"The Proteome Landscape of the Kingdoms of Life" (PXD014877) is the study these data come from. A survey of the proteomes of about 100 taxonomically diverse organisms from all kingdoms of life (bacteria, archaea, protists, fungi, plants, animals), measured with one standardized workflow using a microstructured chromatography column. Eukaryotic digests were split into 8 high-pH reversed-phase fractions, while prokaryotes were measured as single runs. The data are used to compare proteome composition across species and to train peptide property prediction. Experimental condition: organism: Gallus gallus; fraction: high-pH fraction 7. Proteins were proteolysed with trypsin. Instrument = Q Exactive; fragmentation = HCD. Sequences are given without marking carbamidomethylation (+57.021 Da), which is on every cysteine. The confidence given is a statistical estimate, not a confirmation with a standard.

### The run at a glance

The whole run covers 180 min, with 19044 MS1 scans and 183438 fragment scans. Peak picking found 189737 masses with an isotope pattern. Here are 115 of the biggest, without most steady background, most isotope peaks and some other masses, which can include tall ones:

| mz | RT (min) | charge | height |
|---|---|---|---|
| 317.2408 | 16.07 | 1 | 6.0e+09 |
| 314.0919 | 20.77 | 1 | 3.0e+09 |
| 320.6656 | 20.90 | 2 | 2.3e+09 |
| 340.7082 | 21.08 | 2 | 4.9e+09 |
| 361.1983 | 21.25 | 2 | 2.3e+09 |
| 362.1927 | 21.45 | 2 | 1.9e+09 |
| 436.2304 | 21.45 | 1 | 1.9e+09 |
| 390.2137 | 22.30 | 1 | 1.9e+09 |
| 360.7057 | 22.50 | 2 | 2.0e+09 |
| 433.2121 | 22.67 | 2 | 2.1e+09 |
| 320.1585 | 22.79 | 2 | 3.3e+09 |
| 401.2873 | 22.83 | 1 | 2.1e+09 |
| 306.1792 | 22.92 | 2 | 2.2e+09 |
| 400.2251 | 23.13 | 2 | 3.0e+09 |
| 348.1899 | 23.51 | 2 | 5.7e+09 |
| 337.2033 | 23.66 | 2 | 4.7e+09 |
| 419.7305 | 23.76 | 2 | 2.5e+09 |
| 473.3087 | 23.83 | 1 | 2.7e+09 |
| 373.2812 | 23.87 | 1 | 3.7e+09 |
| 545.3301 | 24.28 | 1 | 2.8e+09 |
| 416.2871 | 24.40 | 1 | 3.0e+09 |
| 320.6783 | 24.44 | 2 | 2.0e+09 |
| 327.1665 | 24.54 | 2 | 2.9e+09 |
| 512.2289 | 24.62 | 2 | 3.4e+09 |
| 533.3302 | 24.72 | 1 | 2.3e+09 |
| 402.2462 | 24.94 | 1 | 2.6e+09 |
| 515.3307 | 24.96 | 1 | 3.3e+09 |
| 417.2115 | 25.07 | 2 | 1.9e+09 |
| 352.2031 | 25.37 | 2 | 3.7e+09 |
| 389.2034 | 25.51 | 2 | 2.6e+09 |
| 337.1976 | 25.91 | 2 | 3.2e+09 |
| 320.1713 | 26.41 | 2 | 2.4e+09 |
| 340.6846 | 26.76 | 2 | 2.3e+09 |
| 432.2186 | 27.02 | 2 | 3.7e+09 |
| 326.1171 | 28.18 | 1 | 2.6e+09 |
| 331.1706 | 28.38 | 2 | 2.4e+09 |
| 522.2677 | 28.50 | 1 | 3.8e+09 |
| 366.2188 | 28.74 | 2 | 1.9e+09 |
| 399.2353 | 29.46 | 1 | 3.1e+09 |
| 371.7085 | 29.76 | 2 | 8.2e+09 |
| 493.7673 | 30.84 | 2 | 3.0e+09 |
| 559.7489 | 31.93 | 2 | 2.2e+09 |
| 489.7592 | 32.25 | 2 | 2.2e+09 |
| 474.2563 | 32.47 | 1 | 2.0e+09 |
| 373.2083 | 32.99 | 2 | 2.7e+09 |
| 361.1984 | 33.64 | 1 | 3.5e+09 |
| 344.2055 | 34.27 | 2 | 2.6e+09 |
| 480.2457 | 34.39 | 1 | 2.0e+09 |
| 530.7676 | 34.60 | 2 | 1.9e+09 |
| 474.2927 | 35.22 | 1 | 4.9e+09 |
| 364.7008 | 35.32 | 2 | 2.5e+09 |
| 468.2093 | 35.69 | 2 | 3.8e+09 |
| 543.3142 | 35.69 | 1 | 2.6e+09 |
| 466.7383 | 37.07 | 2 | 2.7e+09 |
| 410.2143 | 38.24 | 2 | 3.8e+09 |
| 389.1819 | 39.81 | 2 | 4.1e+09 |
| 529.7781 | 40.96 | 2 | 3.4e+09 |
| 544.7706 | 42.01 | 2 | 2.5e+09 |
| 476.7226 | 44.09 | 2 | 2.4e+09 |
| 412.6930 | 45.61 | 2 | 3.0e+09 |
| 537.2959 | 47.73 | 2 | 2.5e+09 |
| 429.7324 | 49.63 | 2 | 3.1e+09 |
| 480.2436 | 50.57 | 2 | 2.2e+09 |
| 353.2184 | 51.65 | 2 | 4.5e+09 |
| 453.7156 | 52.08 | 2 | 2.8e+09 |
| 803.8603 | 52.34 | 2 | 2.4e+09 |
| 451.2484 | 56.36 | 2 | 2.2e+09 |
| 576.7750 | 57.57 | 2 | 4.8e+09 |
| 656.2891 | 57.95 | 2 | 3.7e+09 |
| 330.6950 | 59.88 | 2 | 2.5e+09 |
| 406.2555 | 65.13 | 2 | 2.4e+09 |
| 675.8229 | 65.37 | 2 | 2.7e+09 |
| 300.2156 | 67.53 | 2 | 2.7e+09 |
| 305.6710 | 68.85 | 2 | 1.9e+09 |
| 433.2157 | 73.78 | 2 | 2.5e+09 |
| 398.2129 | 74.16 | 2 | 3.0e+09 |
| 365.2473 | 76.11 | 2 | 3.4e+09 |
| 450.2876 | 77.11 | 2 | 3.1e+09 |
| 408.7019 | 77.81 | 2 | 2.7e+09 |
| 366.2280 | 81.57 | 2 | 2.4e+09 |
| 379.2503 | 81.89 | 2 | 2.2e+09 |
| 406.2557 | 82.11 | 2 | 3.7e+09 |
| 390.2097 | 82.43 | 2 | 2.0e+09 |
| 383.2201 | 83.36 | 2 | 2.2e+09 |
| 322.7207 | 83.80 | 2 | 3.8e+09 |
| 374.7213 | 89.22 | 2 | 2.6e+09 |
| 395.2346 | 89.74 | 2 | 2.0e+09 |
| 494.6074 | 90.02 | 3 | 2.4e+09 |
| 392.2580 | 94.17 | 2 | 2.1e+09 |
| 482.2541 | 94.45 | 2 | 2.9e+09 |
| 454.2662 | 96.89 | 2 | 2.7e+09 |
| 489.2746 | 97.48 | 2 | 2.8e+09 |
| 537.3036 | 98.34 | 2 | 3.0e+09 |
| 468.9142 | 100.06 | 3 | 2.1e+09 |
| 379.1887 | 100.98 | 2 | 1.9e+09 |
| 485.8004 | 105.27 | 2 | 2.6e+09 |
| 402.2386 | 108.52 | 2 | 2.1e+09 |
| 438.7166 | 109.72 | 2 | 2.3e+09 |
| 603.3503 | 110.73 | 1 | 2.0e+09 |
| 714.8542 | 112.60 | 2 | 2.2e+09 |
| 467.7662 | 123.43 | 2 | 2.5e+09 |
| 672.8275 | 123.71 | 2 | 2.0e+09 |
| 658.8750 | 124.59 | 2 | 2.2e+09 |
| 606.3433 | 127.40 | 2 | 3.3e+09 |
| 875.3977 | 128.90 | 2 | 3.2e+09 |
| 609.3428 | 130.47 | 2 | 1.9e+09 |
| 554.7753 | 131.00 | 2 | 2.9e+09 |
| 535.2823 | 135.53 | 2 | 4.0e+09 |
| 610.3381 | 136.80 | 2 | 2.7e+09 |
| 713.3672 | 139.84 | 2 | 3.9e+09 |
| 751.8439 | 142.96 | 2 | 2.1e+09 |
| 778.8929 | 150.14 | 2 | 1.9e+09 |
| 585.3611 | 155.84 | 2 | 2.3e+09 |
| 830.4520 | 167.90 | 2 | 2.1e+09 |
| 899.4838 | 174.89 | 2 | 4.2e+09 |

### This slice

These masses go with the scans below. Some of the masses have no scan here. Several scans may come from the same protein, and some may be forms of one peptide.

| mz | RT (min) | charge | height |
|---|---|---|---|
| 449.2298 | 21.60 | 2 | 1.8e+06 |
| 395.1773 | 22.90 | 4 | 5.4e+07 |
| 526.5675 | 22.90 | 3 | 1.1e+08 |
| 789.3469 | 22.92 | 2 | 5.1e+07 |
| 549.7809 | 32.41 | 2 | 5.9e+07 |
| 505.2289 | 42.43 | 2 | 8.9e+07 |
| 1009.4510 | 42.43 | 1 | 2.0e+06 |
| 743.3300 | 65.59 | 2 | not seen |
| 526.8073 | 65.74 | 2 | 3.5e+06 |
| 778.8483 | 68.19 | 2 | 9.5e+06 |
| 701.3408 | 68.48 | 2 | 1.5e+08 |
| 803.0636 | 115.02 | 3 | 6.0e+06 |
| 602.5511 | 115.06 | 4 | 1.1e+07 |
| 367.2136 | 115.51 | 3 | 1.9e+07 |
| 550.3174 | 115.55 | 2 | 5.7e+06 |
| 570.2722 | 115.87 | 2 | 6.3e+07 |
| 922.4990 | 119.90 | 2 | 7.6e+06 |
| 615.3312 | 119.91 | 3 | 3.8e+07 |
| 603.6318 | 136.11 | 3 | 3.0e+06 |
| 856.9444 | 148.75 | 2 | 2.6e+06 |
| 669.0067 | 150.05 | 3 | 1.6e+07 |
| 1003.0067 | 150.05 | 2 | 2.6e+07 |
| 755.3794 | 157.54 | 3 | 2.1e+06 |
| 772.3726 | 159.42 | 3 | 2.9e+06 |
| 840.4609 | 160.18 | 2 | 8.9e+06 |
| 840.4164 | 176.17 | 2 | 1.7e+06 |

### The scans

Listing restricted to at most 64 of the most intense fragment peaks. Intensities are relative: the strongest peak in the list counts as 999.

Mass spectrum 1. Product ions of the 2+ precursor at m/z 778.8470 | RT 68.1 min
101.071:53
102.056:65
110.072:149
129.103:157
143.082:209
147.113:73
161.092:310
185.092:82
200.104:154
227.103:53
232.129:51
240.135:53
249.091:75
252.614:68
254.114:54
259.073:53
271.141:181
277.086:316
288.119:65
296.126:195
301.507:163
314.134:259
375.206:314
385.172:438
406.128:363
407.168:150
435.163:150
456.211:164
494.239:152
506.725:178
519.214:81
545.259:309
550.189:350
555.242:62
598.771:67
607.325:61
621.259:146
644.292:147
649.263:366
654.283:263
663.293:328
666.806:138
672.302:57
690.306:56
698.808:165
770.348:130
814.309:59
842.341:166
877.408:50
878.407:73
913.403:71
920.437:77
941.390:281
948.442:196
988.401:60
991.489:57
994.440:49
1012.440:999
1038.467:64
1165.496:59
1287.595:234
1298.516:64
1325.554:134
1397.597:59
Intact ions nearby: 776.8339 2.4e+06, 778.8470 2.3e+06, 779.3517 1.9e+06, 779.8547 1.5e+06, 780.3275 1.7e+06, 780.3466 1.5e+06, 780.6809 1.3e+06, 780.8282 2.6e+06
Call: M[Oxidation]EEIGEHVAPSEAAA (99%)
Protein: Multifunctional protein CAD (CAD, A0A8V0Y085)
Fragment ions:
161.09 → y2 +AA
232.13 → y3 +A
545.26 → y6 +PSE
1038.47 → y11
277.09 → b2 +M[Oxidation]E
406.13 → b3 +E
519.21 → b4 +I
842.34 → b7 +GEH
941.39 → b8 +V
1012.44 → b9 +A
506.73 → b9++
555.24 → b10++ +P
598.77 → b11++ +S
1325.55 → b12 +E
663.29 → b12++
698.81 → b13++ +A
143.08 → y2-H2O
259.07 → b2-H2O
877.41 → b8-CH4SO
948.44 → b9-CH4SO
994.44 → b9-H2O
654.28 → b12-H2O++
249.09 → a2
770.35 → prec-NH3++
185.09 → internal-PS
288.12 → internal-SEA
296.13 → internal-PSE-H2O
314.13 → internal-PSE
385.17 → internal-APSE
456.21 → internal-PSEAA
102.06 → imm(E)
110.07 → imm(H)

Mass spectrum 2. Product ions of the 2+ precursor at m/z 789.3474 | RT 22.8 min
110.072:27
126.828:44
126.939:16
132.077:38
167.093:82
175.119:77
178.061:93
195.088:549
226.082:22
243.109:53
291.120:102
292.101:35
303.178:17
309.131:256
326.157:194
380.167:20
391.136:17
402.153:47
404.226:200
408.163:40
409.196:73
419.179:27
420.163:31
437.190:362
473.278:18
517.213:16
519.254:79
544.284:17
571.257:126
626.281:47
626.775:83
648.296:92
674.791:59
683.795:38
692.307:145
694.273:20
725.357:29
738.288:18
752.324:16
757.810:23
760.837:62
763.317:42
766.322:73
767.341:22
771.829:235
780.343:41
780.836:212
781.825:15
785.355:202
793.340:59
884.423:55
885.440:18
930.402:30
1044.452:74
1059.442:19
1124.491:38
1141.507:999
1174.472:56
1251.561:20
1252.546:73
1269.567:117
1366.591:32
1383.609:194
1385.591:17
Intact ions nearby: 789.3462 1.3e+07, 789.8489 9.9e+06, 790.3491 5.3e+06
Call: GHNQPCVHEDTQR (99%)
Protein: Multifunctional protein CAD (CAD, A0A8V0Y085)
Fragment ions:
175.12 → y1 +R
303.18 → y2 +Q
404.23 → y3 +T
519.25 → y4 +D
648.30 → y5 +E
785.36 → y6 +H
884.42 → y7 +V
1044.45 → y8 +C
1141.51 → y9 +P
571.26 → y9++
1269.57 → y10 +Q
1383.61 → y11 +N
692.31 → y11++
760.84 → y12++ +H
195.09 → b2 +GH
309.13 → b3 +N
437.19 → b4 +Q
694.27 → b6 +PC
793.34 → b7 +V
930.40 → b8 +H
1059.44 → b9 +E
1174.47 → b10 +D
767.34 → y6-H2O
1251.56 → y10-H2O
1252.55 → y10-NH3
626.28 → y10-H2O++
626.78 → y10-NH3++
1366.59 → y11-NH3
683.80 → y11-NH3++
752.32 → y12-NH3++
291.12 → b3-H2O
292.10 → b3-NH3
419.18 → b4-H2O
420.16 → b4-NH3
517.21 → b5-NH3
167.09 → a2
409.20 → a4
780.34 → prec-H2O++
780.84 → prec-NH3++
243.11 → internal-NQ
380.17 → internal-HNQ
738.29 → internal-PCVHED
110.07 → imm(H)

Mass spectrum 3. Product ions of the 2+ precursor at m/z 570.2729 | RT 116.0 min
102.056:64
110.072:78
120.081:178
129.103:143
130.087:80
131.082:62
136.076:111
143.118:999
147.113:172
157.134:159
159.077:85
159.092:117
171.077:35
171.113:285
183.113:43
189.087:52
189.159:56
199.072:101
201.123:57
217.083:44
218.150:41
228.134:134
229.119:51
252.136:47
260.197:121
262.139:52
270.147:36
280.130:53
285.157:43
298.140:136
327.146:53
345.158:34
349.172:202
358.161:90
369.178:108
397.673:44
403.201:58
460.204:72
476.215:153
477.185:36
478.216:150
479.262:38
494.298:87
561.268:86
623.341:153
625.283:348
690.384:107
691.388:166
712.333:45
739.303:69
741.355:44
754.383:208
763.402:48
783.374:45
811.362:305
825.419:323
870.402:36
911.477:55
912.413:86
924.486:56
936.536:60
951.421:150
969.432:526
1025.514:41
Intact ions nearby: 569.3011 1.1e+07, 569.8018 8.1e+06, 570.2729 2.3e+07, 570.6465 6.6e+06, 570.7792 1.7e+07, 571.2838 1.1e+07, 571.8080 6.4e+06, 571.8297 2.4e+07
Call: GLGTWFESDK (99%)
Protein: Multifunctional protein CAD (CAD, A0A8V0Y085)
Fragment ions:
147.11 → y1 +K
262.14 → y2 +D
349.17 → y3 +S
478.22 → y4 +E
625.28 → y5 +F
811.36 → y6 +W
912.41 → y7 +T
969.43 → y8 +G
171.11 → b2 +GL
228.13 → b3 +G
129.10 → y1-H2O
130.09 → y1-NH3
460.20 → y4-H2O
397.67 → y6-NH3++
951.42 → y8-H2O
476.22 → y8-H2O++
143.12 → a2
561.27 → prec-H2O++
131.08 → internal-GT-CO
159.08 → internal-GT
189.09 → internal-ES-CO
199.07 → internal-ES-H2O
217.08 → internal-ES
327.15 → internal-GTW-H2O
345.16 → internal-GTW
102.06 → imm(E)
120.08 → imm(F)
159.09 → imm(W)

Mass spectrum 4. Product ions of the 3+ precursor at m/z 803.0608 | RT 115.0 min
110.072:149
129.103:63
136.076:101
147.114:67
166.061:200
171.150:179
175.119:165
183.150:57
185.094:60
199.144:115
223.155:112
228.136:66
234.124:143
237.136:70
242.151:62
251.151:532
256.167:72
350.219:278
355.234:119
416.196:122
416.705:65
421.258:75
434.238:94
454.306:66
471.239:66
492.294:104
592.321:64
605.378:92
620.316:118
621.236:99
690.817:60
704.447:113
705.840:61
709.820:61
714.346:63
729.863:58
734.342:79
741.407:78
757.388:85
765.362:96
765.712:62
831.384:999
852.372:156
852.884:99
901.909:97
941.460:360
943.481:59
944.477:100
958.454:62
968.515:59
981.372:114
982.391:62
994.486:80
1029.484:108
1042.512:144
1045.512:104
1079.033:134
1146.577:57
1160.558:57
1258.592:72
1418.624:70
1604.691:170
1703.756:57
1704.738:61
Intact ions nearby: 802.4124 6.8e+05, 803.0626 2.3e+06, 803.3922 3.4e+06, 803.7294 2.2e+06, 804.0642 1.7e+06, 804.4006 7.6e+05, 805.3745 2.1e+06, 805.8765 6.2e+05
Call: IHVAALVVGECSETPSHWSTAR (90%)
Protein: Multifunctional protein CAD (CAD, A0A8V0Y085)
Fragment ions:
175.12 → y1 +R
434.24 → y4 +STA
620.32 → y5 +W
757.39 → y6 +H
941.46 → y8 +PS
471.24 → y8++
1042.51 → y9 +T
1258.59 → y11 +SE
1418.62 → y12 +C
709.82 → y12++
1604.69 → y14 +GE
1703.76 → y15 +V
852.37 → y15++
901.91 → y16++ +V
958.45 → y17++ +L
1029.48 → y19++ +AA
1079.03 → y20++ +V
251.15 → b2 +IH
350.22 → b3 +V
421.26 → b4 +A
492.29 → b5 +A
605.38 → b6 +L
704.45 → b7 +V
223.16 → a2
171.15 → internal-VV-CO
185.09 → internal-PS
199.14 → internal-VV
237.14 → internal-HV
242.15 → internal-VAA
256.17 → internal-AAL
355.23 → internal-VAAL
110.07 → imm(H)

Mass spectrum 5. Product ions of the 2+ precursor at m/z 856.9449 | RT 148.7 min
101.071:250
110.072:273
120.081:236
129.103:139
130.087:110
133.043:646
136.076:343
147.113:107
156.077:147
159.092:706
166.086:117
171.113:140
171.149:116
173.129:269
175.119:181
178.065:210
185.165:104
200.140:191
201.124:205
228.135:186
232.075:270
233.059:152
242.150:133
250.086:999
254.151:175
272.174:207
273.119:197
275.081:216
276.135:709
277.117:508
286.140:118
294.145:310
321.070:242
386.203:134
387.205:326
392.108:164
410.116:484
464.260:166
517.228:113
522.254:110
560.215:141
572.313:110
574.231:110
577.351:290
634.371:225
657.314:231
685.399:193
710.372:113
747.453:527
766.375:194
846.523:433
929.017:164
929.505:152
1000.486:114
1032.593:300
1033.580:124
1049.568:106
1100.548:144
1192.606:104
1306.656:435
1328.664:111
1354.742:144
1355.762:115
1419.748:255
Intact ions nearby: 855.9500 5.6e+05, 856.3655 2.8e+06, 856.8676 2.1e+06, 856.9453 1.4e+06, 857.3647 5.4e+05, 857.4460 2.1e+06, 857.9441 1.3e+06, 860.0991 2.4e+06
Call: VVQHLGIVGECNIQF (99%)
Protein: Multifunctional protein CAD (CAD, A0A8V0Y085)
Fragment ions:
166.09 → y1 +F
294.15 → y2 +Q
464.26 → b4
577.35 → b5 +L
634.37 → b6 +G
747.45 → b7 +I
846.52 → b8 +V
1032.59 → b10 +GE
1192.61 → b11 +C
1306.66 → b12 +N
1419.75 → b13 +I
710.37 → b13++
276.14 → y2-H2O
277.12 → y2-NH3
171.15 → a2
286.14 → internal-VGE
101.07 → imm(Q)
110.07 → imm(H)
120.08 → imm(F)
133.04 → imm(C(cam))

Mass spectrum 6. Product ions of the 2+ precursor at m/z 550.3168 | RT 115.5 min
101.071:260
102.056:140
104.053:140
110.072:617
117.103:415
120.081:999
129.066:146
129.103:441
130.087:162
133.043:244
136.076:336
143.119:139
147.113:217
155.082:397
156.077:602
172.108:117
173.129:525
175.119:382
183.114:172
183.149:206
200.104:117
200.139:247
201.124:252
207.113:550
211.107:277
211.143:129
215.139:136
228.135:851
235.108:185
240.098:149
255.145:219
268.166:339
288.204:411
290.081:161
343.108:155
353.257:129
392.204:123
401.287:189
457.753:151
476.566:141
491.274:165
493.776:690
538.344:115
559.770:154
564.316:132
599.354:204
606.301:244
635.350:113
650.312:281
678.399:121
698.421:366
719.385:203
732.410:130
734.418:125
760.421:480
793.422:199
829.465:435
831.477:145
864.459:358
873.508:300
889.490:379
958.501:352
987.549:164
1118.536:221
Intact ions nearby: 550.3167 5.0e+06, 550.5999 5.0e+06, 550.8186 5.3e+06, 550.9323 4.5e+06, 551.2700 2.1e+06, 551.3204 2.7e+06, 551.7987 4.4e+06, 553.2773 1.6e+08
Call: LPGLIDVHVH (99%)
Protein: Multifunctional protein CAD (CAD, A0A8V0Y085)
Fragment ions:
156.08 → y1 +H
255.15 → y2 +V
392.20 → y3 +H
491.27 → y4 +V
606.30 → y5 +D
719.39 → y6 +I
889.49 → y8 +GL
493.78 → y9++ +P
211.14 → b2 +LP
268.17 → b3 +G
183.15 → a2
110.07 → imm(H)

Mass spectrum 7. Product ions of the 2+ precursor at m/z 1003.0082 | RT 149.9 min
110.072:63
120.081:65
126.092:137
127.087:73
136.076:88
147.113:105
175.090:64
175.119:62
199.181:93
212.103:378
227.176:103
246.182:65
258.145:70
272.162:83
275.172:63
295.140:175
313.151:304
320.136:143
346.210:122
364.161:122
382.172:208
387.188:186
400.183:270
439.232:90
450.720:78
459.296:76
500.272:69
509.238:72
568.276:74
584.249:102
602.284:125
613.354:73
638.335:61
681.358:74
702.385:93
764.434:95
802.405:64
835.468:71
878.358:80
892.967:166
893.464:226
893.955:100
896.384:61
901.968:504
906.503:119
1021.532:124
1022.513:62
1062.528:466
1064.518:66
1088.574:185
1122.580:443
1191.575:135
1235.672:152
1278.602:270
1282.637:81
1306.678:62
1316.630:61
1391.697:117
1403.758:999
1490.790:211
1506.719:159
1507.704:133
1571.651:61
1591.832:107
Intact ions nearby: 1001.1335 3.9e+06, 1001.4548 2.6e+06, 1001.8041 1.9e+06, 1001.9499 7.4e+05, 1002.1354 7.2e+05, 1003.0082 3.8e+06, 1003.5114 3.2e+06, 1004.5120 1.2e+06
Call: AMPNTSPAITDAASFALAQK (99%)
Protein: Multifunctional protein CAD (CAD, A0A8V0Y085)
Fragment ions:
147.11 → y1 +K
275.17 → y2 +Q
346.21 → y3 +A
459.30 → y4 +L
764.43 → y7 +SFA
835.47 → y8 +A
906.50 → y9 +A
1021.53 → y10 +D
1122.58 → y11 +T
1235.67 → y12 +I
1403.76 → y14 +PA
702.39 → y14++
1490.79 → y15 +S
1591.83 → y16 +T
901.97 → y18++ +PN
258.15 → y2-NH3
892.97 → y18-H2O++
893.46 → y18-NH3++
584.25 → b6-H2O
175.09 → a2
212.10 → internal-PN
295.14 → internal-PNT-H2O
313.15 → internal-PNT
400.18 → internal-PNTS
568.28 → internal-PNTSPA
120.08 → imm(F)

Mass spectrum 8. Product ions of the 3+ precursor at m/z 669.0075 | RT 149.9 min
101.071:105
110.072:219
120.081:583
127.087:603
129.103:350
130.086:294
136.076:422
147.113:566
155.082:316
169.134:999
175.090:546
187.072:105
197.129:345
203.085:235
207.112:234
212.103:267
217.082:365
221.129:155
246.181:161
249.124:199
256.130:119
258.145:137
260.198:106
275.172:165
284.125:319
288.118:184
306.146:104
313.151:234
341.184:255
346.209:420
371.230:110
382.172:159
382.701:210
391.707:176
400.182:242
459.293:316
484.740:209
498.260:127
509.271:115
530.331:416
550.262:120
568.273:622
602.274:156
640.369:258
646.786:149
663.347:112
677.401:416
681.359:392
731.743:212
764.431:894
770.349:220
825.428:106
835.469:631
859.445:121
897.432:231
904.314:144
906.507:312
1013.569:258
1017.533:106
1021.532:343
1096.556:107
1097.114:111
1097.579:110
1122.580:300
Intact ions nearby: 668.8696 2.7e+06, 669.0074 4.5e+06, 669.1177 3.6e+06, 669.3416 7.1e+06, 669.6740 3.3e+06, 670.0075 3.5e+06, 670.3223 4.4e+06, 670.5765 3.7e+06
Same neutral mass as scan 7, in a different charge state and at about the same time. Recurring here: that scan's y2, y3, y4, y7, y8, y9, y10 and y11.
Call: AMPNTSPAITDAASFALAQK (99%)
Protein: Multifunctional protein CAD (CAD, A0A8V0Y085)
Fragment ions:
147.11 → y1 +K
275.17 → y2 +Q
346.21 → y3 +A
459.29 → y4 +L
530.33 → y5 +A
677.40 → y6 +F
764.43 → y7 +S
835.47 → y8 +A
906.51 → y9 +A
1021.53 → y10 +D
1122.58 → y11 +T
203.09 → b2 +AM
770.35 → b8
129.10 → y1-H2O
130.09 → y1-NH3
258.15 → y2-NH3
175.09 → a2
256.13 → internal-SPA
288.12 → internal-TDA
306.15 → internal-ASF
313.15 → internal-PNT
400.18 → internal-PNTS
498.26 → internal-PAITD
568.27 → internal-PNTSPA
101.07 → imm(Q)
120.08 → imm(F)

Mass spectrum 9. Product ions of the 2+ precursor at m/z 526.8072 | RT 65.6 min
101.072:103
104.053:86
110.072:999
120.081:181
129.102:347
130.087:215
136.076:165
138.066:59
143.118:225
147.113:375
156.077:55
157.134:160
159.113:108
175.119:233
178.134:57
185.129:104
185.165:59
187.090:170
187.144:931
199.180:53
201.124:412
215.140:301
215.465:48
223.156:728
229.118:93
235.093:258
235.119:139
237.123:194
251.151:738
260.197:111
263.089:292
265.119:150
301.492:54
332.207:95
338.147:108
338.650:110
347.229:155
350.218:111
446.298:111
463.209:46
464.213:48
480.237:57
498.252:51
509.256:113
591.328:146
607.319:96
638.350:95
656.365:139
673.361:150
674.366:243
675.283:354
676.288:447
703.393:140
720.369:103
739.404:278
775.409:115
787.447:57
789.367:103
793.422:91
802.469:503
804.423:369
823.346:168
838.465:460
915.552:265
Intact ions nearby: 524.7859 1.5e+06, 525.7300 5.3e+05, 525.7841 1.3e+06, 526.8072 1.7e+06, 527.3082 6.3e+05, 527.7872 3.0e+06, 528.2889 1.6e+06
Call: HLVQEVSLK (99%)
Protein: Multifunctional protein CAD (CAD, A0A8V0Y085)
Fragment ions:
147.11 → y1 +K
260.20 → y2 +L
347.23 → y3 +S
446.30 → y4 +V
703.39 → y6 +QE
802.47 → y7 +V
915.55 → y8 +L
251.15 → b2 +HL
350.22 → b3 +V
607.32 → b5 +QE
793.42 → b7 +VS
129.10 → y1-H2O
130.09 → y1-NH3
215.14 → y4-NH3++
332.21 → b3-H2O
775.41 → b7-H2O
223.16 → a2
101.07 → imm(Q)
110.07 → imm(H)

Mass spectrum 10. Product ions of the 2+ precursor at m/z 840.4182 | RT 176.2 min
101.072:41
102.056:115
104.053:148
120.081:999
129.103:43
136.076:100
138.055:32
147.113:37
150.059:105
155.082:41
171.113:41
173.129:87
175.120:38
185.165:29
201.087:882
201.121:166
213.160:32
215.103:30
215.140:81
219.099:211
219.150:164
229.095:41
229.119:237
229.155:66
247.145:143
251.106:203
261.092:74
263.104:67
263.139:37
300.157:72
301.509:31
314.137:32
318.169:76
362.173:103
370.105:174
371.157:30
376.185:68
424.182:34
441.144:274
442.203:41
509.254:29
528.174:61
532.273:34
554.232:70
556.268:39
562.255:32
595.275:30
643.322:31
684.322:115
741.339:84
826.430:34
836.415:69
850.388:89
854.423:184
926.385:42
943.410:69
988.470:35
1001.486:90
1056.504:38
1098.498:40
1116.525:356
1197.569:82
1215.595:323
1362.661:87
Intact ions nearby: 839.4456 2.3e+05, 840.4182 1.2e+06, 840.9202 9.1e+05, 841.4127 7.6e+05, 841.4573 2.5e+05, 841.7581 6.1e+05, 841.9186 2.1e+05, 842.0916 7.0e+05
Call: AGPTDLEGLFDVFVEA (90%)
Protein: Multifunctional protein CAD (CAD, A0A8V0Y085)
Fragment ions:
219.10 → y2 +EA
318.17 → y3 +V
684.32 → b7
741.34 → b8 +G
854.42 → b9 +L
1116.53 → b11 +FD
1215.60 → b12 +V
1362.66 → b13 +F
201.09 → y2-H2O
300.16 → y3-H2O
424.18 → b5-H2O
836.42 → b9-H2O
101.07 → a2
826.43 → a9
155.08 → internal-GP
171.11 → internal-GL
215.10 → internal-DV
219.15 → internal-VF-CO
229.12 → internal-DL
247.15 → internal-VF
263.10 → internal-FD
314.14 → internal-PTD
362.17 → internal-FDV
371.16 → internal-GPTD
376.19 → internal-LFD
102.06 → imm(E)
120.08 → imm(F)

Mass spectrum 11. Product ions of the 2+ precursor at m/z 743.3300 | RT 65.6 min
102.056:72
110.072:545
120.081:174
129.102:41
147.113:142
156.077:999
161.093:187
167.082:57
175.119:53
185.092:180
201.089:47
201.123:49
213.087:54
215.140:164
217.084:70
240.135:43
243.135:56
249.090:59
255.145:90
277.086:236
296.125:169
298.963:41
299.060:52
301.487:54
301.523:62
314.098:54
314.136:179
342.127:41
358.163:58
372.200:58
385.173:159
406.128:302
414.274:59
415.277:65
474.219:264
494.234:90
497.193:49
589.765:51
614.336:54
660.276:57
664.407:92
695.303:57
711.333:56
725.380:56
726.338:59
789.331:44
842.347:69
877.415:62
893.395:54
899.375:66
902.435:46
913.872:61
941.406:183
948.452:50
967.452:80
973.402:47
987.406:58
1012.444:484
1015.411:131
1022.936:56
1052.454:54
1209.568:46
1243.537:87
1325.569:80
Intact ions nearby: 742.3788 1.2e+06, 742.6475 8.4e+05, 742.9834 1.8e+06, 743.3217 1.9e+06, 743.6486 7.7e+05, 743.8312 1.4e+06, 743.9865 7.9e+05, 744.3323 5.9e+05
Against scan 1, this peptide measures about 71.03 Da lighter. Shared peaks include that scan's b2, b3, b7, b8, b9, b12 and y2. Shifted by that mass: scan 1's y6 to 474.22 (y5 here), y11 to 967.45 (y10 here).
Call: M[Oxidation]EEIGEHVAPSEAA (99%)
Protein: Multifunctional protein CAD (CAD, A0A8V0Y085)
Fragment ions:
161.09 → y2 +AA
474.22 → y5 +PSE
967.45 → y10
1209.57 → y12 +EI
277.09 → b2 +M[Oxidation]E
406.13 → b3 +E
842.35 → b7
941.41 → b8 +V
1012.44 → b9 +A
1325.57 → b12 +PSE
213.09 → b2-CH4SO
948.45 → b9-CH4SO
589.77 → b11-H2O++
249.09 → a2
711.33 → prec-CH4SO++
296.13 → internal-PSE-H2O
314.14 → internal-PSE
385.17 → internal-APSE
102.06 → imm(E)
110.07 → imm(H)

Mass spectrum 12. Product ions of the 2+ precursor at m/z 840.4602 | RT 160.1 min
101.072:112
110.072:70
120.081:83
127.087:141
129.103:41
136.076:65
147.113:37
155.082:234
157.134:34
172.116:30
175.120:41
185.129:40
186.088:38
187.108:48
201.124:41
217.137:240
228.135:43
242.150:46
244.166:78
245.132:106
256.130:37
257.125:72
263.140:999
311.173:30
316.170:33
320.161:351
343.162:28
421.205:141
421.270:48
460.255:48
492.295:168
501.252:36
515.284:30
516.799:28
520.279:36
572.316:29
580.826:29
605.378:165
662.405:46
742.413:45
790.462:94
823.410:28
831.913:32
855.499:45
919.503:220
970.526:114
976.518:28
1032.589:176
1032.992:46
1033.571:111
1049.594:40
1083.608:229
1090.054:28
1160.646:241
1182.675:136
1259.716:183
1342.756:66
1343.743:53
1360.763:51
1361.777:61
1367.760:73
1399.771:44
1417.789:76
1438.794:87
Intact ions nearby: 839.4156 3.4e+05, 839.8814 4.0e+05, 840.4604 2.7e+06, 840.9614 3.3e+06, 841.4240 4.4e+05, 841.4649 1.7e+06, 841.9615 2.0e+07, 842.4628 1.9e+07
Call: AIVHAIGQELQVTGPF (99%)
Protein: Multifunctional protein CAD (CAD, A0A8V0Y085)
Fragment ions:
263.14 → y2 +PF
320.16 → y3 +G
421.21 → y4 +T
520.28 → y5 +V
185.13 → b2 +AI
492.30 → b5 +VHA
605.38 → b6 +I
662.41 → b7 +G
790.46 → b8 +Q
919.50 → b9 +E
460.26 → b9++
1032.59 → b10 +L
516.80 → b10++
1160.65 → b11 +Q
580.83 → b11++
1259.72 → b12 +V
1360.76 → b13 +T
1417.79 → b14 +G
572.32 → b11-NH3++
1342.76 → b13-H2O
1343.74 → b13-NH3
1399.77 → b14-H2O
157.13 → a2
127.09 → internal-GP-CO
155.08 → internal-GP
186.09 → internal-GQ
201.12 → internal-VT
228.14 → internal-QV
242.15 → internal-LQ
256.13 → internal-TGP
101.07 → imm(Q)
110.07 → imm(H)
120.08 → imm(F)
1361.78 → b13 13C

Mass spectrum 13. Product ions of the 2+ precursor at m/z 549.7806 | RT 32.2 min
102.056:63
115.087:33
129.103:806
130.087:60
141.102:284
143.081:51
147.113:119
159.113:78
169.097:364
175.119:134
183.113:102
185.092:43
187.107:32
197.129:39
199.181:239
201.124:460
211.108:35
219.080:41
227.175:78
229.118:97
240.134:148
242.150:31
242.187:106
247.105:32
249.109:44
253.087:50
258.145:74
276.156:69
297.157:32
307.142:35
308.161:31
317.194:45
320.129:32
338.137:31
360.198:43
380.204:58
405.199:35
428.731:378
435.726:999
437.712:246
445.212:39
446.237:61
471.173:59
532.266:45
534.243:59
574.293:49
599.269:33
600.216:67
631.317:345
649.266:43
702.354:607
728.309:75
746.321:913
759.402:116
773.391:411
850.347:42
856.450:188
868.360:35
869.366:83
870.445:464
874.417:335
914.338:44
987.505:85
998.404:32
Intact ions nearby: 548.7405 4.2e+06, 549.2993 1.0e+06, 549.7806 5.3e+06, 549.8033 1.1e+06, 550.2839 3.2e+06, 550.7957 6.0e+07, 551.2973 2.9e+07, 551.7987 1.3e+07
Call: EVPAAGQEAAR (99%)
Protein: Multifunctional protein CAD (CAD, A0A8V0Y085)
Fragment ions:
175.12 → y1 +R
317.19 → y3 +AA
446.24 → y4 +E
574.29 → y5 +Q
631.32 → y6 +G
702.35 → y7 +A
773.39 → y8 +A
870.45 → y9 +P
435.73 → y9++
229.12 → b2 +EV
211.11 → b2-H2O
308.16 → b3-H2O
102.06 → a1
201.12 → a2
240.13 → internal-PAA
297.16 → internal-PAAG

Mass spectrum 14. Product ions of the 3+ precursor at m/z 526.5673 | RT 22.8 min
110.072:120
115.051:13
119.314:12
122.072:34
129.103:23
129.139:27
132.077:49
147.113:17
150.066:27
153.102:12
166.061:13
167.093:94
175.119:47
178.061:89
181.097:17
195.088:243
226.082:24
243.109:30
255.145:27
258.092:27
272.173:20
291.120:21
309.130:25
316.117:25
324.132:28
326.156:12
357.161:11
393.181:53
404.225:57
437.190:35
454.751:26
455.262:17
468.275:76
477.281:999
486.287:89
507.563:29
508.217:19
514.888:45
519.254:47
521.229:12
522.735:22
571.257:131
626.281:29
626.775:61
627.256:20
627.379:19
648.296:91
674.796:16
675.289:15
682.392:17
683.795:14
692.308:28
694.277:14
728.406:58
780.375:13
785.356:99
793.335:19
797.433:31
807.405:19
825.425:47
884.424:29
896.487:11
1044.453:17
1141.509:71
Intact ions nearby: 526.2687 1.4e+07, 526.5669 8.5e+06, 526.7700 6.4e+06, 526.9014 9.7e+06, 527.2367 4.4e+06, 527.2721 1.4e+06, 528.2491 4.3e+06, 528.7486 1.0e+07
The same neutral mass as scan 2, at another charge and at about the same time. The peaks in common include that scan's y4, y5, y6, y7, y8, y9, y9++ and y11++.
Call: GHNQPCVHEDTQR (99%)
Protein: Multifunctional protein CAD (CAD, A0A8V0Y085)
Fragment ions:
175.12 → y1 +R
404.23 → y3 +TQ
519.25 → y4 +D
648.30 → y5 +E
785.36 → y6 +H
393.18 → y6++
884.42 → y7 +V
1044.45 → y8 +C
522.74 → y8++
1141.51 → y9 +P
571.26 → y9++
692.31 → y11++ +NQ
507.56 → y12+++ +H
195.09 → b2 +GH
309.13 → b3 +N
437.19 → b4 +Q
694.28 → b6 +PC
793.34 → b7 +V
626.28 → y10-H2O++
626.78 → y10-NH3++
683.80 → y11-NH3++
291.12 → b3-H2O
167.09 → a2
357.16 → internal-PCV
110.07 → imm(H)

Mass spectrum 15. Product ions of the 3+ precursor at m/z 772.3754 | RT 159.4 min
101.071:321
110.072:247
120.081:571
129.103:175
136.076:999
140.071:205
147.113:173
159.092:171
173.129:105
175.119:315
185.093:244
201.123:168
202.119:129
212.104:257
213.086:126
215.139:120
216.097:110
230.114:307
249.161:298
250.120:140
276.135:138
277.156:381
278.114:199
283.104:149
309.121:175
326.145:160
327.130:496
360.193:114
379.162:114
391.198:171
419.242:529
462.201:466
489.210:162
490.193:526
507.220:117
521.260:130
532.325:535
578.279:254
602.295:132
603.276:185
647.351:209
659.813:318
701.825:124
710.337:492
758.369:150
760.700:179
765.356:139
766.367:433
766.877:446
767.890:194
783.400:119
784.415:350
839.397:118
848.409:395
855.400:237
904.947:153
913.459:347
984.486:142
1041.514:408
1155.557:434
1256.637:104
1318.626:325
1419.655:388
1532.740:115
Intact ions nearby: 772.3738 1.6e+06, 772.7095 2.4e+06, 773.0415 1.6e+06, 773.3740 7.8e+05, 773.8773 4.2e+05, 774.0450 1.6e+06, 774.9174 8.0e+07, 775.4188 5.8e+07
Call: QTNYLYLTYNGAEHDLPFR (99%)
Protein: Multifunctional protein CAD (CAD, A0A8V0Y085)
Fragment ions:
175.12 → y1 +R
419.24 → y3 +PF
532.33 → y4 +L
647.35 → y5 +D
784.42 → y6 +H
913.46 → y7 +E
984.49 → y8 +A
1041.51 → y9 +G
521.26 → y9++
1155.56 → y10 +N
578.28 → y10++
1318.63 → y11 +Y
659.81 → y11++
1419.66 → y12 +T
710.34 → y12++
1532.74 → y13 +L
766.88 → y13++
848.41 → y14++ +Y
904.95 → y15++ +L
230.11 → b2 +QT
507.22 → b4 +NY
701.83 → y12-NH3++
758.37 → y13-NH3++
839.40 → y14-H2O++
212.10 → b2-H2O
213.09 → b2-NH3
326.15 → b3-H2O
327.13 → b3-NH3
489.21 → b4-H2O
490.19 → b4-NH3
602.30 → b5-H2O
603.28 → b5-NH3
765.36 → b6-H2O
101.07 → a1
202.12 → a2
766.37 → prec-H2O+++
215.14 → internal-LT
216.10 → internal-TN
249.16 → internal-YL-CO
250.12 → internal-NY-CO
277.16 → internal-YL
278.11 → internal-NY
379.16 → internal-TNY
391.20 → internal-NYL
110.07 → imm(H)
120.08 → imm(F)
136.08 → imm(Y)

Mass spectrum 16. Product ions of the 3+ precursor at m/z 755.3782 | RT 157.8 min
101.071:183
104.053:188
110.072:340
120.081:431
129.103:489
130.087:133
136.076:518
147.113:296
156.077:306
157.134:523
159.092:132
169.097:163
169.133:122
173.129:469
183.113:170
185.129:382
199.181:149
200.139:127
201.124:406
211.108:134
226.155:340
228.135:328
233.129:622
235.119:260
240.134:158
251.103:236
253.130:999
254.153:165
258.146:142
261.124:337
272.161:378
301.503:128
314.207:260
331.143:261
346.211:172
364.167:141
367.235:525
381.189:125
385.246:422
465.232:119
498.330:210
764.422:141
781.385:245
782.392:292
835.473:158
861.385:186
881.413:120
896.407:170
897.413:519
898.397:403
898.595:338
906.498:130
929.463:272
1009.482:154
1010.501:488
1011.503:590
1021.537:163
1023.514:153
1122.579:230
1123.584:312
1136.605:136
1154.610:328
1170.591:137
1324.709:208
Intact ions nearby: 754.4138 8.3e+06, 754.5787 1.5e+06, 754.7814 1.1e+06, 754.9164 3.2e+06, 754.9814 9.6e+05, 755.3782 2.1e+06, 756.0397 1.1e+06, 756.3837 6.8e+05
Against scan 7, the neutral mass is about 259.11 Da heavier. Recurring here: scan 7's y1, y3, y7, y8, y9, y10 and y11.
Call: VCAMPNTSPAITDAASFALAQK (90%)
Protein: Multifunctional protein CAD (CAD, A0A8V0Y085)
Fragment ions:
147.11 → y1 +K
346.21 → y3 +AQ
764.42 → y7
835.47 → y8 +A
906.50 → y9 +A
1021.54 → y10 +D
1122.58 → y11 +T
331.14 → b3 +VCA
129.10 → y1-H2O
130.09 → y1-NH3
258.15 → y2-NH3
101.07 → imm(Q)
104.05 → imm(M)
120.08 → imm(F)
1123.58 → y11 13C

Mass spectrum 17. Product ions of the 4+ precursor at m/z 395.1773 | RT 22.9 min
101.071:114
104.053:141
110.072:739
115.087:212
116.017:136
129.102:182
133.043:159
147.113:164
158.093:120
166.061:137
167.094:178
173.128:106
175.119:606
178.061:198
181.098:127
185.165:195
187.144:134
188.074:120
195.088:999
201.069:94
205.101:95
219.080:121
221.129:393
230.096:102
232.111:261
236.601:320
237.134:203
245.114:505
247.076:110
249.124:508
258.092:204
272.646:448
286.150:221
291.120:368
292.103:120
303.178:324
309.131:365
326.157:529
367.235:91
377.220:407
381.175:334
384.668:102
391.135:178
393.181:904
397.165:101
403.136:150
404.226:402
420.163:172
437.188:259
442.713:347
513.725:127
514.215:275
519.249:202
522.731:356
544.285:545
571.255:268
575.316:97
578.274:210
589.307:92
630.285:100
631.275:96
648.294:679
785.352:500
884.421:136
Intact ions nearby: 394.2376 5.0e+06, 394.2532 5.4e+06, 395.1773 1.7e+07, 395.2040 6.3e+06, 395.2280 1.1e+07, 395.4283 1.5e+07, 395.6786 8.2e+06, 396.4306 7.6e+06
The same neutral mass as scan 14, at another charge and at about the same time. The peaks in common include scan 14's y3, y4, y5, y6, y6++, y7, y8++ and y9++.
Call: GHNQPCVHEDTQR (99%)
Protein: Multifunctional protein CAD (CAD, A0A8V0Y085)
Fragment ions:
175.12 → y1 +R
303.18 → y2 +Q
404.23 → y3 +T
519.25 → y4 +D
648.29 → y5 +E
785.35 → y6 +H
393.18 → y6++
884.42 → y7 +V
442.71 → y7++
522.73 → y8++ +C
571.26 → y9++ +P
381.18 → y9+++
195.09 → b2 +GH
309.13 → b3 +N
437.19 → b4 +Q
158.09 → y1-NH3
286.15 → y2-NH3
630.29 → y5-H2O
631.28 → y5-NH3
384.67 → y6-NH3++
513.73 → y8-H2O++
514.22 → y8-NH3++
291.12 → b3-H2O
292.10 → b3-NH3
420.16 → b4-NH3
167.09 → a2
230.10 → internal-PC-CO
237.13 → internal-VH
258.09 → internal-PC
397.17 → internal-CVH
101.07 → imm(Q)
110.07 → imm(H)
133.04 → imm(C(cam))

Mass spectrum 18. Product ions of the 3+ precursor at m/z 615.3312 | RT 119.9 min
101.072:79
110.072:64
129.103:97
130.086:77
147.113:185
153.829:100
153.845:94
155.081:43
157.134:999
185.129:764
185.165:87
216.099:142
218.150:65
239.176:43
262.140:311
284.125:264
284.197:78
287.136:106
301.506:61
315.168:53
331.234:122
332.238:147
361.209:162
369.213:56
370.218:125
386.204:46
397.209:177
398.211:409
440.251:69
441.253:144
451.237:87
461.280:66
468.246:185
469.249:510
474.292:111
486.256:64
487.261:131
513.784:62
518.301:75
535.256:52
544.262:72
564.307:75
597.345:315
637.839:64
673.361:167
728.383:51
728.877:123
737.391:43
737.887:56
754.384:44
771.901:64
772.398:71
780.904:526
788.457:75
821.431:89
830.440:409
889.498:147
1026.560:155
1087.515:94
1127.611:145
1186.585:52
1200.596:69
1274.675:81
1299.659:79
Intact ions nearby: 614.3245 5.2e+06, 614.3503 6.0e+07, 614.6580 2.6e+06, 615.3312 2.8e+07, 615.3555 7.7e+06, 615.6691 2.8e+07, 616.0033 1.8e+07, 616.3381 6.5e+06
Call: ALVSQAFTHTSQVLVDK (90%)
Protein: Multifunctional protein CAD (CAD, A0A8V0Y085)
Fragment ions:
147.11 → y1 +K
262.14 → y2 +D
361.21 → y3 +V
474.29 → y4 +L
788.46 → y7 +SQV
889.50 → y8 +T
1026.56 → y9 +H
513.78 → y9++
1127.61 → y10 +T
564.31 → y10++
1274.68 → y11 +F
637.84 → y11++
673.36 → y12++ +A
737.39 → y13++ +Q
780.90 → y14++ +S
830.44 → y15++ +V
185.13 → b2 +AL
284.20 → b3 +V
129.10 → y1-H2O
130.09 → y1-NH3
728.38 → y13-H2O++
728.88 → y13-NH3++
771.90 → y14-H2O++
772.40 → y14-NH3++
821.43 → y15-H2O++
469.25 → b9-H2O++
157.13 → a2
216.10 → internal-SQ
287.14 → internal-SQA
315.17 → internal-VSQ
386.20 → internal-VSQA
101.07 → imm(Q)
110.07 → imm(H)
737.89 → y13++ 13C

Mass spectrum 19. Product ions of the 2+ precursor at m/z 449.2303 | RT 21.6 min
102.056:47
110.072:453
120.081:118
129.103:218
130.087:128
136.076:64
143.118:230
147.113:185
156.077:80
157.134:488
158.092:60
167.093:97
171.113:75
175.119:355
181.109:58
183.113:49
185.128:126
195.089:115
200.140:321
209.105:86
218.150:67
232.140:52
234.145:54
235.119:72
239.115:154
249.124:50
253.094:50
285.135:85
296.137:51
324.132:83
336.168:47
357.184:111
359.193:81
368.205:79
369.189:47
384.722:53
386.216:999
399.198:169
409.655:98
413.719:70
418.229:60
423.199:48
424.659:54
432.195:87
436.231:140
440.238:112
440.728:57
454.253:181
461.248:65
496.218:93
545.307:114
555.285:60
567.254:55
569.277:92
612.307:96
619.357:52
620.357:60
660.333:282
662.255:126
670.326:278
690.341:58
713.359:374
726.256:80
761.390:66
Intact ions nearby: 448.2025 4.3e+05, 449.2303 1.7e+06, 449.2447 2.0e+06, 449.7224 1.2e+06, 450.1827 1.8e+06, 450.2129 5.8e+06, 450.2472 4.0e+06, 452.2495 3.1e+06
Call: NITDHAAR (75%)
Protein: Multifunctional protein CAD (CAD, A0A8V0Y085), if the peptide is right
Fragment ions:
175.12 → y1 +R
454.25 → y4 +HAA
569.28 → y5 +D
670.33 → y6 +T
158.09 → y1-NH3
200.14 → a2
324.13 → internal-DHA
110.07 → imm(H)

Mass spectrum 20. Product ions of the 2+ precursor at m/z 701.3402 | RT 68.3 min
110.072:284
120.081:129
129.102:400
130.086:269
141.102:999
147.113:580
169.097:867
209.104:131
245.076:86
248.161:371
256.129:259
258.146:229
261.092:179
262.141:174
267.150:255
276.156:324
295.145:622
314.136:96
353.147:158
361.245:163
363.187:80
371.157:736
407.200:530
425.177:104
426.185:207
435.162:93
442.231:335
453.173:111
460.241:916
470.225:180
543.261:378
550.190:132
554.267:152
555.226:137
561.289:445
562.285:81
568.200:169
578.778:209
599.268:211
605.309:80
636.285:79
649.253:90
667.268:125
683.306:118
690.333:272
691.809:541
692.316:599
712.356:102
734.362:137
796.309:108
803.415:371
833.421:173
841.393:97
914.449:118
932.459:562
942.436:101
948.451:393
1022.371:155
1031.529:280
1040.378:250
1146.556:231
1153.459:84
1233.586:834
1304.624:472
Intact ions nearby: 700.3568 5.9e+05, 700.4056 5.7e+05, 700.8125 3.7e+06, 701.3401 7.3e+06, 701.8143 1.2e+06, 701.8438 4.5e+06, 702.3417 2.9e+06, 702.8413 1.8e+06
Call: PASDVELETPTDK (99%)
Protein: Multifunctional protein CAD (CAD, A0A8V0Y085)
Fragment ions:
147.11 → y1 +K
262.14 → y2 +D
363.19 → y3 +T
460.24 → y4 +P
561.29 → y5 +T
690.33 → y6 +E
803.42 → y7 +L
932.46 → y8 +E
1031.53 → y9 +V
1146.56 → y10 +D
1233.59 → y11 +S
1304.62 → y12 +A
169.10 → b2 +PA
256.13 → b3 +S
371.16 → b4 +D
470.23 → b5 +V
599.27 → b6 +E
712.36 → b7 +L
841.39 → b8 +E
942.44 → b9 +T
129.10 → y1-H2O
130.09 → y1-NH3
442.23 → y4-H2O
914.45 → y8-H2O
353.15 → b4-H2O
141.10 → a2
314.14 → internal-PTD

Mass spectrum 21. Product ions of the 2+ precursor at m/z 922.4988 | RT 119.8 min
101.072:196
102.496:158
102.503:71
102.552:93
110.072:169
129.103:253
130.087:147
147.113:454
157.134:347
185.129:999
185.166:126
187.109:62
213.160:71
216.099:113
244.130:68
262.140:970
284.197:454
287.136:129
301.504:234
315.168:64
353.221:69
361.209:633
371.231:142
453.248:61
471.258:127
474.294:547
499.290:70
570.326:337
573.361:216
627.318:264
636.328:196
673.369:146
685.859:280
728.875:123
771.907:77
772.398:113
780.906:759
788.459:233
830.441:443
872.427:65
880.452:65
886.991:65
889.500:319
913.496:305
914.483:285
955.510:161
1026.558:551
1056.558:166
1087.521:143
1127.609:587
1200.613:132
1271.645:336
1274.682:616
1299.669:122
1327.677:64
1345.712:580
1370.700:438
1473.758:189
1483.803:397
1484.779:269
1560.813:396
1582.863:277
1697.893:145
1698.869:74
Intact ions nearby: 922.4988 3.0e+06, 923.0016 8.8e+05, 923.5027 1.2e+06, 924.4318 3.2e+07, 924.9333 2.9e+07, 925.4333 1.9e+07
Same neutral mass as scan 18, at another charge and at about the same time. Shared peaks include scan 18's y7, y8, y9, y10, y11, y12++, y14++ and y15++.
Call: ALVSQAFTHTSQVLVDK (99%)
Protein: Multifunctional protein CAD (CAD, A0A8V0Y085)
Fragment ions:
147.11 → y1 +K
262.14 → y2 +D
361.21 → y3 +V
474.29 → y4 +L
573.36 → y5 +V
788.46 → y7 +SQ
889.50 → y8 +T
1026.56 → y9 +H
1127.61 → y10 +T
1274.68 → y11 +F
1345.71 → y12 +A
673.37 → y12++
1473.76 → y13 +Q
1560.81 → y14 +S
780.91 → y14++
830.44 → y15++ +V
886.99 → y16++ +L
185.13 → b2 +AL
284.20 → b3 +V
371.23 → b4 +S
499.29 → b5 +Q
570.33 → b6 +A
955.51 → b9 +FTH
1056.56 → b10 +T
1271.65 → b12 +SQ
636.33 → b12++
1370.70 → b13 +V
685.86 → b13++
1483.80 → b14 +L
1582.86 → b15 +V
1697.89 → b16 +D
129.10 → y1-H2O
130.09 → y1-NH3
244.13 → y2-H2O
728.88 → y13-NH3++
771.91 → y14-H2O++
772.40 → y14-NH3++
353.22 → b4-H2O
627.32 → b12-H2O++
157.13 → a2
913.50 → prec-H2O++
185.17 → internal-LV-CO
187.11 → internal-VS
213.16 → internal-LV
216.10 → internal-SQ
287.14 → internal-SQA
315.17 → internal-VSQ
101.07 → imm(Q)
110.07 → imm(H)

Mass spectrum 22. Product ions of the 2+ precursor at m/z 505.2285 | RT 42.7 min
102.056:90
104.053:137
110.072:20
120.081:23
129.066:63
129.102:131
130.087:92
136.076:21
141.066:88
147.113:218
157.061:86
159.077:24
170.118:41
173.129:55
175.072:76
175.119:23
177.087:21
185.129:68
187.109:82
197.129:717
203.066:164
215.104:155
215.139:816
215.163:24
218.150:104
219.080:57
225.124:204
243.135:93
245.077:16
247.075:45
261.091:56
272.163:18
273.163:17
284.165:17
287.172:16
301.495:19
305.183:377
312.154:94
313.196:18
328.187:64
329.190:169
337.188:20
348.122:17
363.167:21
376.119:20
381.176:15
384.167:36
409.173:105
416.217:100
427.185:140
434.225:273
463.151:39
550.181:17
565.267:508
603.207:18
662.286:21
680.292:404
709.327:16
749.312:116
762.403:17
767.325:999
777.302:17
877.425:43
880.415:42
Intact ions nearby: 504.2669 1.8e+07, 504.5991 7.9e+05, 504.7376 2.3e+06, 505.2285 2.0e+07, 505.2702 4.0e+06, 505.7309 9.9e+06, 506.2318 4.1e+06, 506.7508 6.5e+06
Call: ELSDMESAK (99%)
Protein: Multifunctional protein CAD (CAD, A0A8V0Y085)
Fragment ions:
147.11 → y1 +K
218.15 → y2 +A
305.18 → y3 +S
434.23 → y4 +E
565.27 → y5 +M
680.29 → y6 +D
767.33 → y7 +S
384.17 → y7++
880.42 → y8 +L
243.14 → b2 +EL
129.10 → y1-H2O
130.09 → y1-NH3
287.17 → y3-H2O
416.22 → y4-H2O
662.29 → y6-H2O
749.31 → y7-H2O
225.12 → b2-H2O
312.15 → b3-H2O
427.19 → b4-H2O
102.06 → a1
215.14 → a2
141.07 → internal-SA-H2O
159.08 → internal-SA
175.07 → internal-SD-CO
203.07 → internal-SD
219.08 → internal-DM-CO
247.08 → internal-DM
261.09 → internal-ME
348.12 → internal-MES
376.12 → internal-DME
463.15 → internal-SDME
104.05 → imm(M)

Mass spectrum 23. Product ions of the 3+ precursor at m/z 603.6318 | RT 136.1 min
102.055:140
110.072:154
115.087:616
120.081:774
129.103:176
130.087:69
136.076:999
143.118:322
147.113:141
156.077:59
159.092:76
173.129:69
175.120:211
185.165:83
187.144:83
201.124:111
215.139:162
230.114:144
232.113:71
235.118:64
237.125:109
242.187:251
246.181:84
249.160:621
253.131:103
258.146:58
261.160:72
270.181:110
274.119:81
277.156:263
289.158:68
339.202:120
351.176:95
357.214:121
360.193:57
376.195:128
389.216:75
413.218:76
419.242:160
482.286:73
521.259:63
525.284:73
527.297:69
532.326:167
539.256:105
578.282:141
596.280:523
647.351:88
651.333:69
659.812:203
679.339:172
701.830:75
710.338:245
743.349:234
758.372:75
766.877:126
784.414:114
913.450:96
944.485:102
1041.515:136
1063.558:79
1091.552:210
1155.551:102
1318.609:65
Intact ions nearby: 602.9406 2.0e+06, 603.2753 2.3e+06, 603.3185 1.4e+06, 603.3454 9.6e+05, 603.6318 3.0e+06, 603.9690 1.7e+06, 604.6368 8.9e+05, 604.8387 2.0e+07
Against scan 15, the neutral mass is about 506.23 Da lighter. The peaks in common include scan 15's y9, y9++, y10, y10++, y11, y11++, y12++ and y13++.
Call: LYLTYNGAEHDLPFR (90%)
Protein: Multifunctional protein CAD (CAD, A0A8V0Y085)
Fragment ions:
175.12 → y1 +R
419.24 → y3 +PF
532.33 → y4 +L
647.35 → y5 +D
784.41 → y6 +H
913.45 → y7 +E
1041.52 → y9 +GA
521.26 → y9++
1155.55 → y10 +N
578.28 → y10++
1318.61 → y11 +Y
659.81 → y11++
710.34 → y12++ +T
766.88 → y13++ +L
277.16 → b2 +LY
701.83 → y12-NH3++
758.37 → y13-NH3++
249.16 → a2
187.14 → internal-LT-CO
215.14 → internal-LT
102.06 → imm(E)
110.07 → imm(H)
120.08 → imm(F)
136.08 → imm(Y)

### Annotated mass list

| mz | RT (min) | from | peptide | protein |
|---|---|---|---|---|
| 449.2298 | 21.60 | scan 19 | NITDHAAR (uncertain) | CAD, if the peptide is right |
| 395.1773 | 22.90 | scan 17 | GHNQPCVHEDTQR | CAD |
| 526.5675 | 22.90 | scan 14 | GHNQPCVHEDTQR | CAD |
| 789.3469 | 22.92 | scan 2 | GHNQPCVHEDTQR | CAD |
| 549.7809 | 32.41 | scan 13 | EVPAAGQEAAR | CAD |
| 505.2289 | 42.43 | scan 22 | ELSDMESAK | CAD |
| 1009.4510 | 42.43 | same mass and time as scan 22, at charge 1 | ELSDMESAK | CAD |
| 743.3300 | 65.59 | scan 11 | M[Oxidation]EEIGEHVAPSEAA | CAD |
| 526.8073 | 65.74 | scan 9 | HLVQEVSLK | CAD |
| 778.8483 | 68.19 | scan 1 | M[Oxidation]EEIGEHVAPSEAAA | CAD |
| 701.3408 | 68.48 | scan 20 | PASDVELETPTDK | CAD |
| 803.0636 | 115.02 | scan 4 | IHVAALVVGECSETPSHWSTAR | CAD |
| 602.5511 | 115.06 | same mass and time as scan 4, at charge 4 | IHVAALVVGECSETPSHWSTAR | CAD |
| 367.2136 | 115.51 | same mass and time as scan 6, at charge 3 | LPGLIDVHVH | CAD |
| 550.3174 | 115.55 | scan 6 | LPGLIDVHVH | CAD |
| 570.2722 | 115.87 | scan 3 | GLGTWFESDK | CAD |
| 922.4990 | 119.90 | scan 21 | ALVSQAFTHTSQVLVDK | CAD |
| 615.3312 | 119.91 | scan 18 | ALVSQAFTHTSQVLVDK | CAD |
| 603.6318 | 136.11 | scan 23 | LYLTYNGAEHDLPFR | CAD |
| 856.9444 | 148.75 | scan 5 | VVQHLGIVGECNIQF | CAD |
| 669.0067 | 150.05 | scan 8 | AMPNTSPAITDAASFALAQK | CAD |
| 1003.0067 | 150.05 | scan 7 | AMPNTSPAITDAASFALAQK | CAD |
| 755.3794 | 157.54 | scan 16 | VCAMPNTSPAITDAASFALAQK | CAD |
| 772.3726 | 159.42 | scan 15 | QTNYLYLTYNGAEHDLPFR | CAD |
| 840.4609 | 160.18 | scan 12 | AIVHAIGQELQVTGPF | CAD |
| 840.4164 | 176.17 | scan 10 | AGPTDLEGLFDVFVEA | CAD |

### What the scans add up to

- Scans 1, 2, 3, 4, 5, 6, 7, 8, 9, 10, 11, 12, 13, 14, 15, 16, 17, 18, 20, 21, 22 and 23: 18 peptides of Multifunctional protein CAD (CAD, A0A8V0Y085). These scans cover residues 166-197, 252-260, 370-382, 436-451, 476-486, 616-630, 670-686, 749-763, 891-903, 1010-1028, 1164-1172, 1281-1296, 1564-1573 and 1600-1621 of its 2356 residues. Scan 19 may belong here too.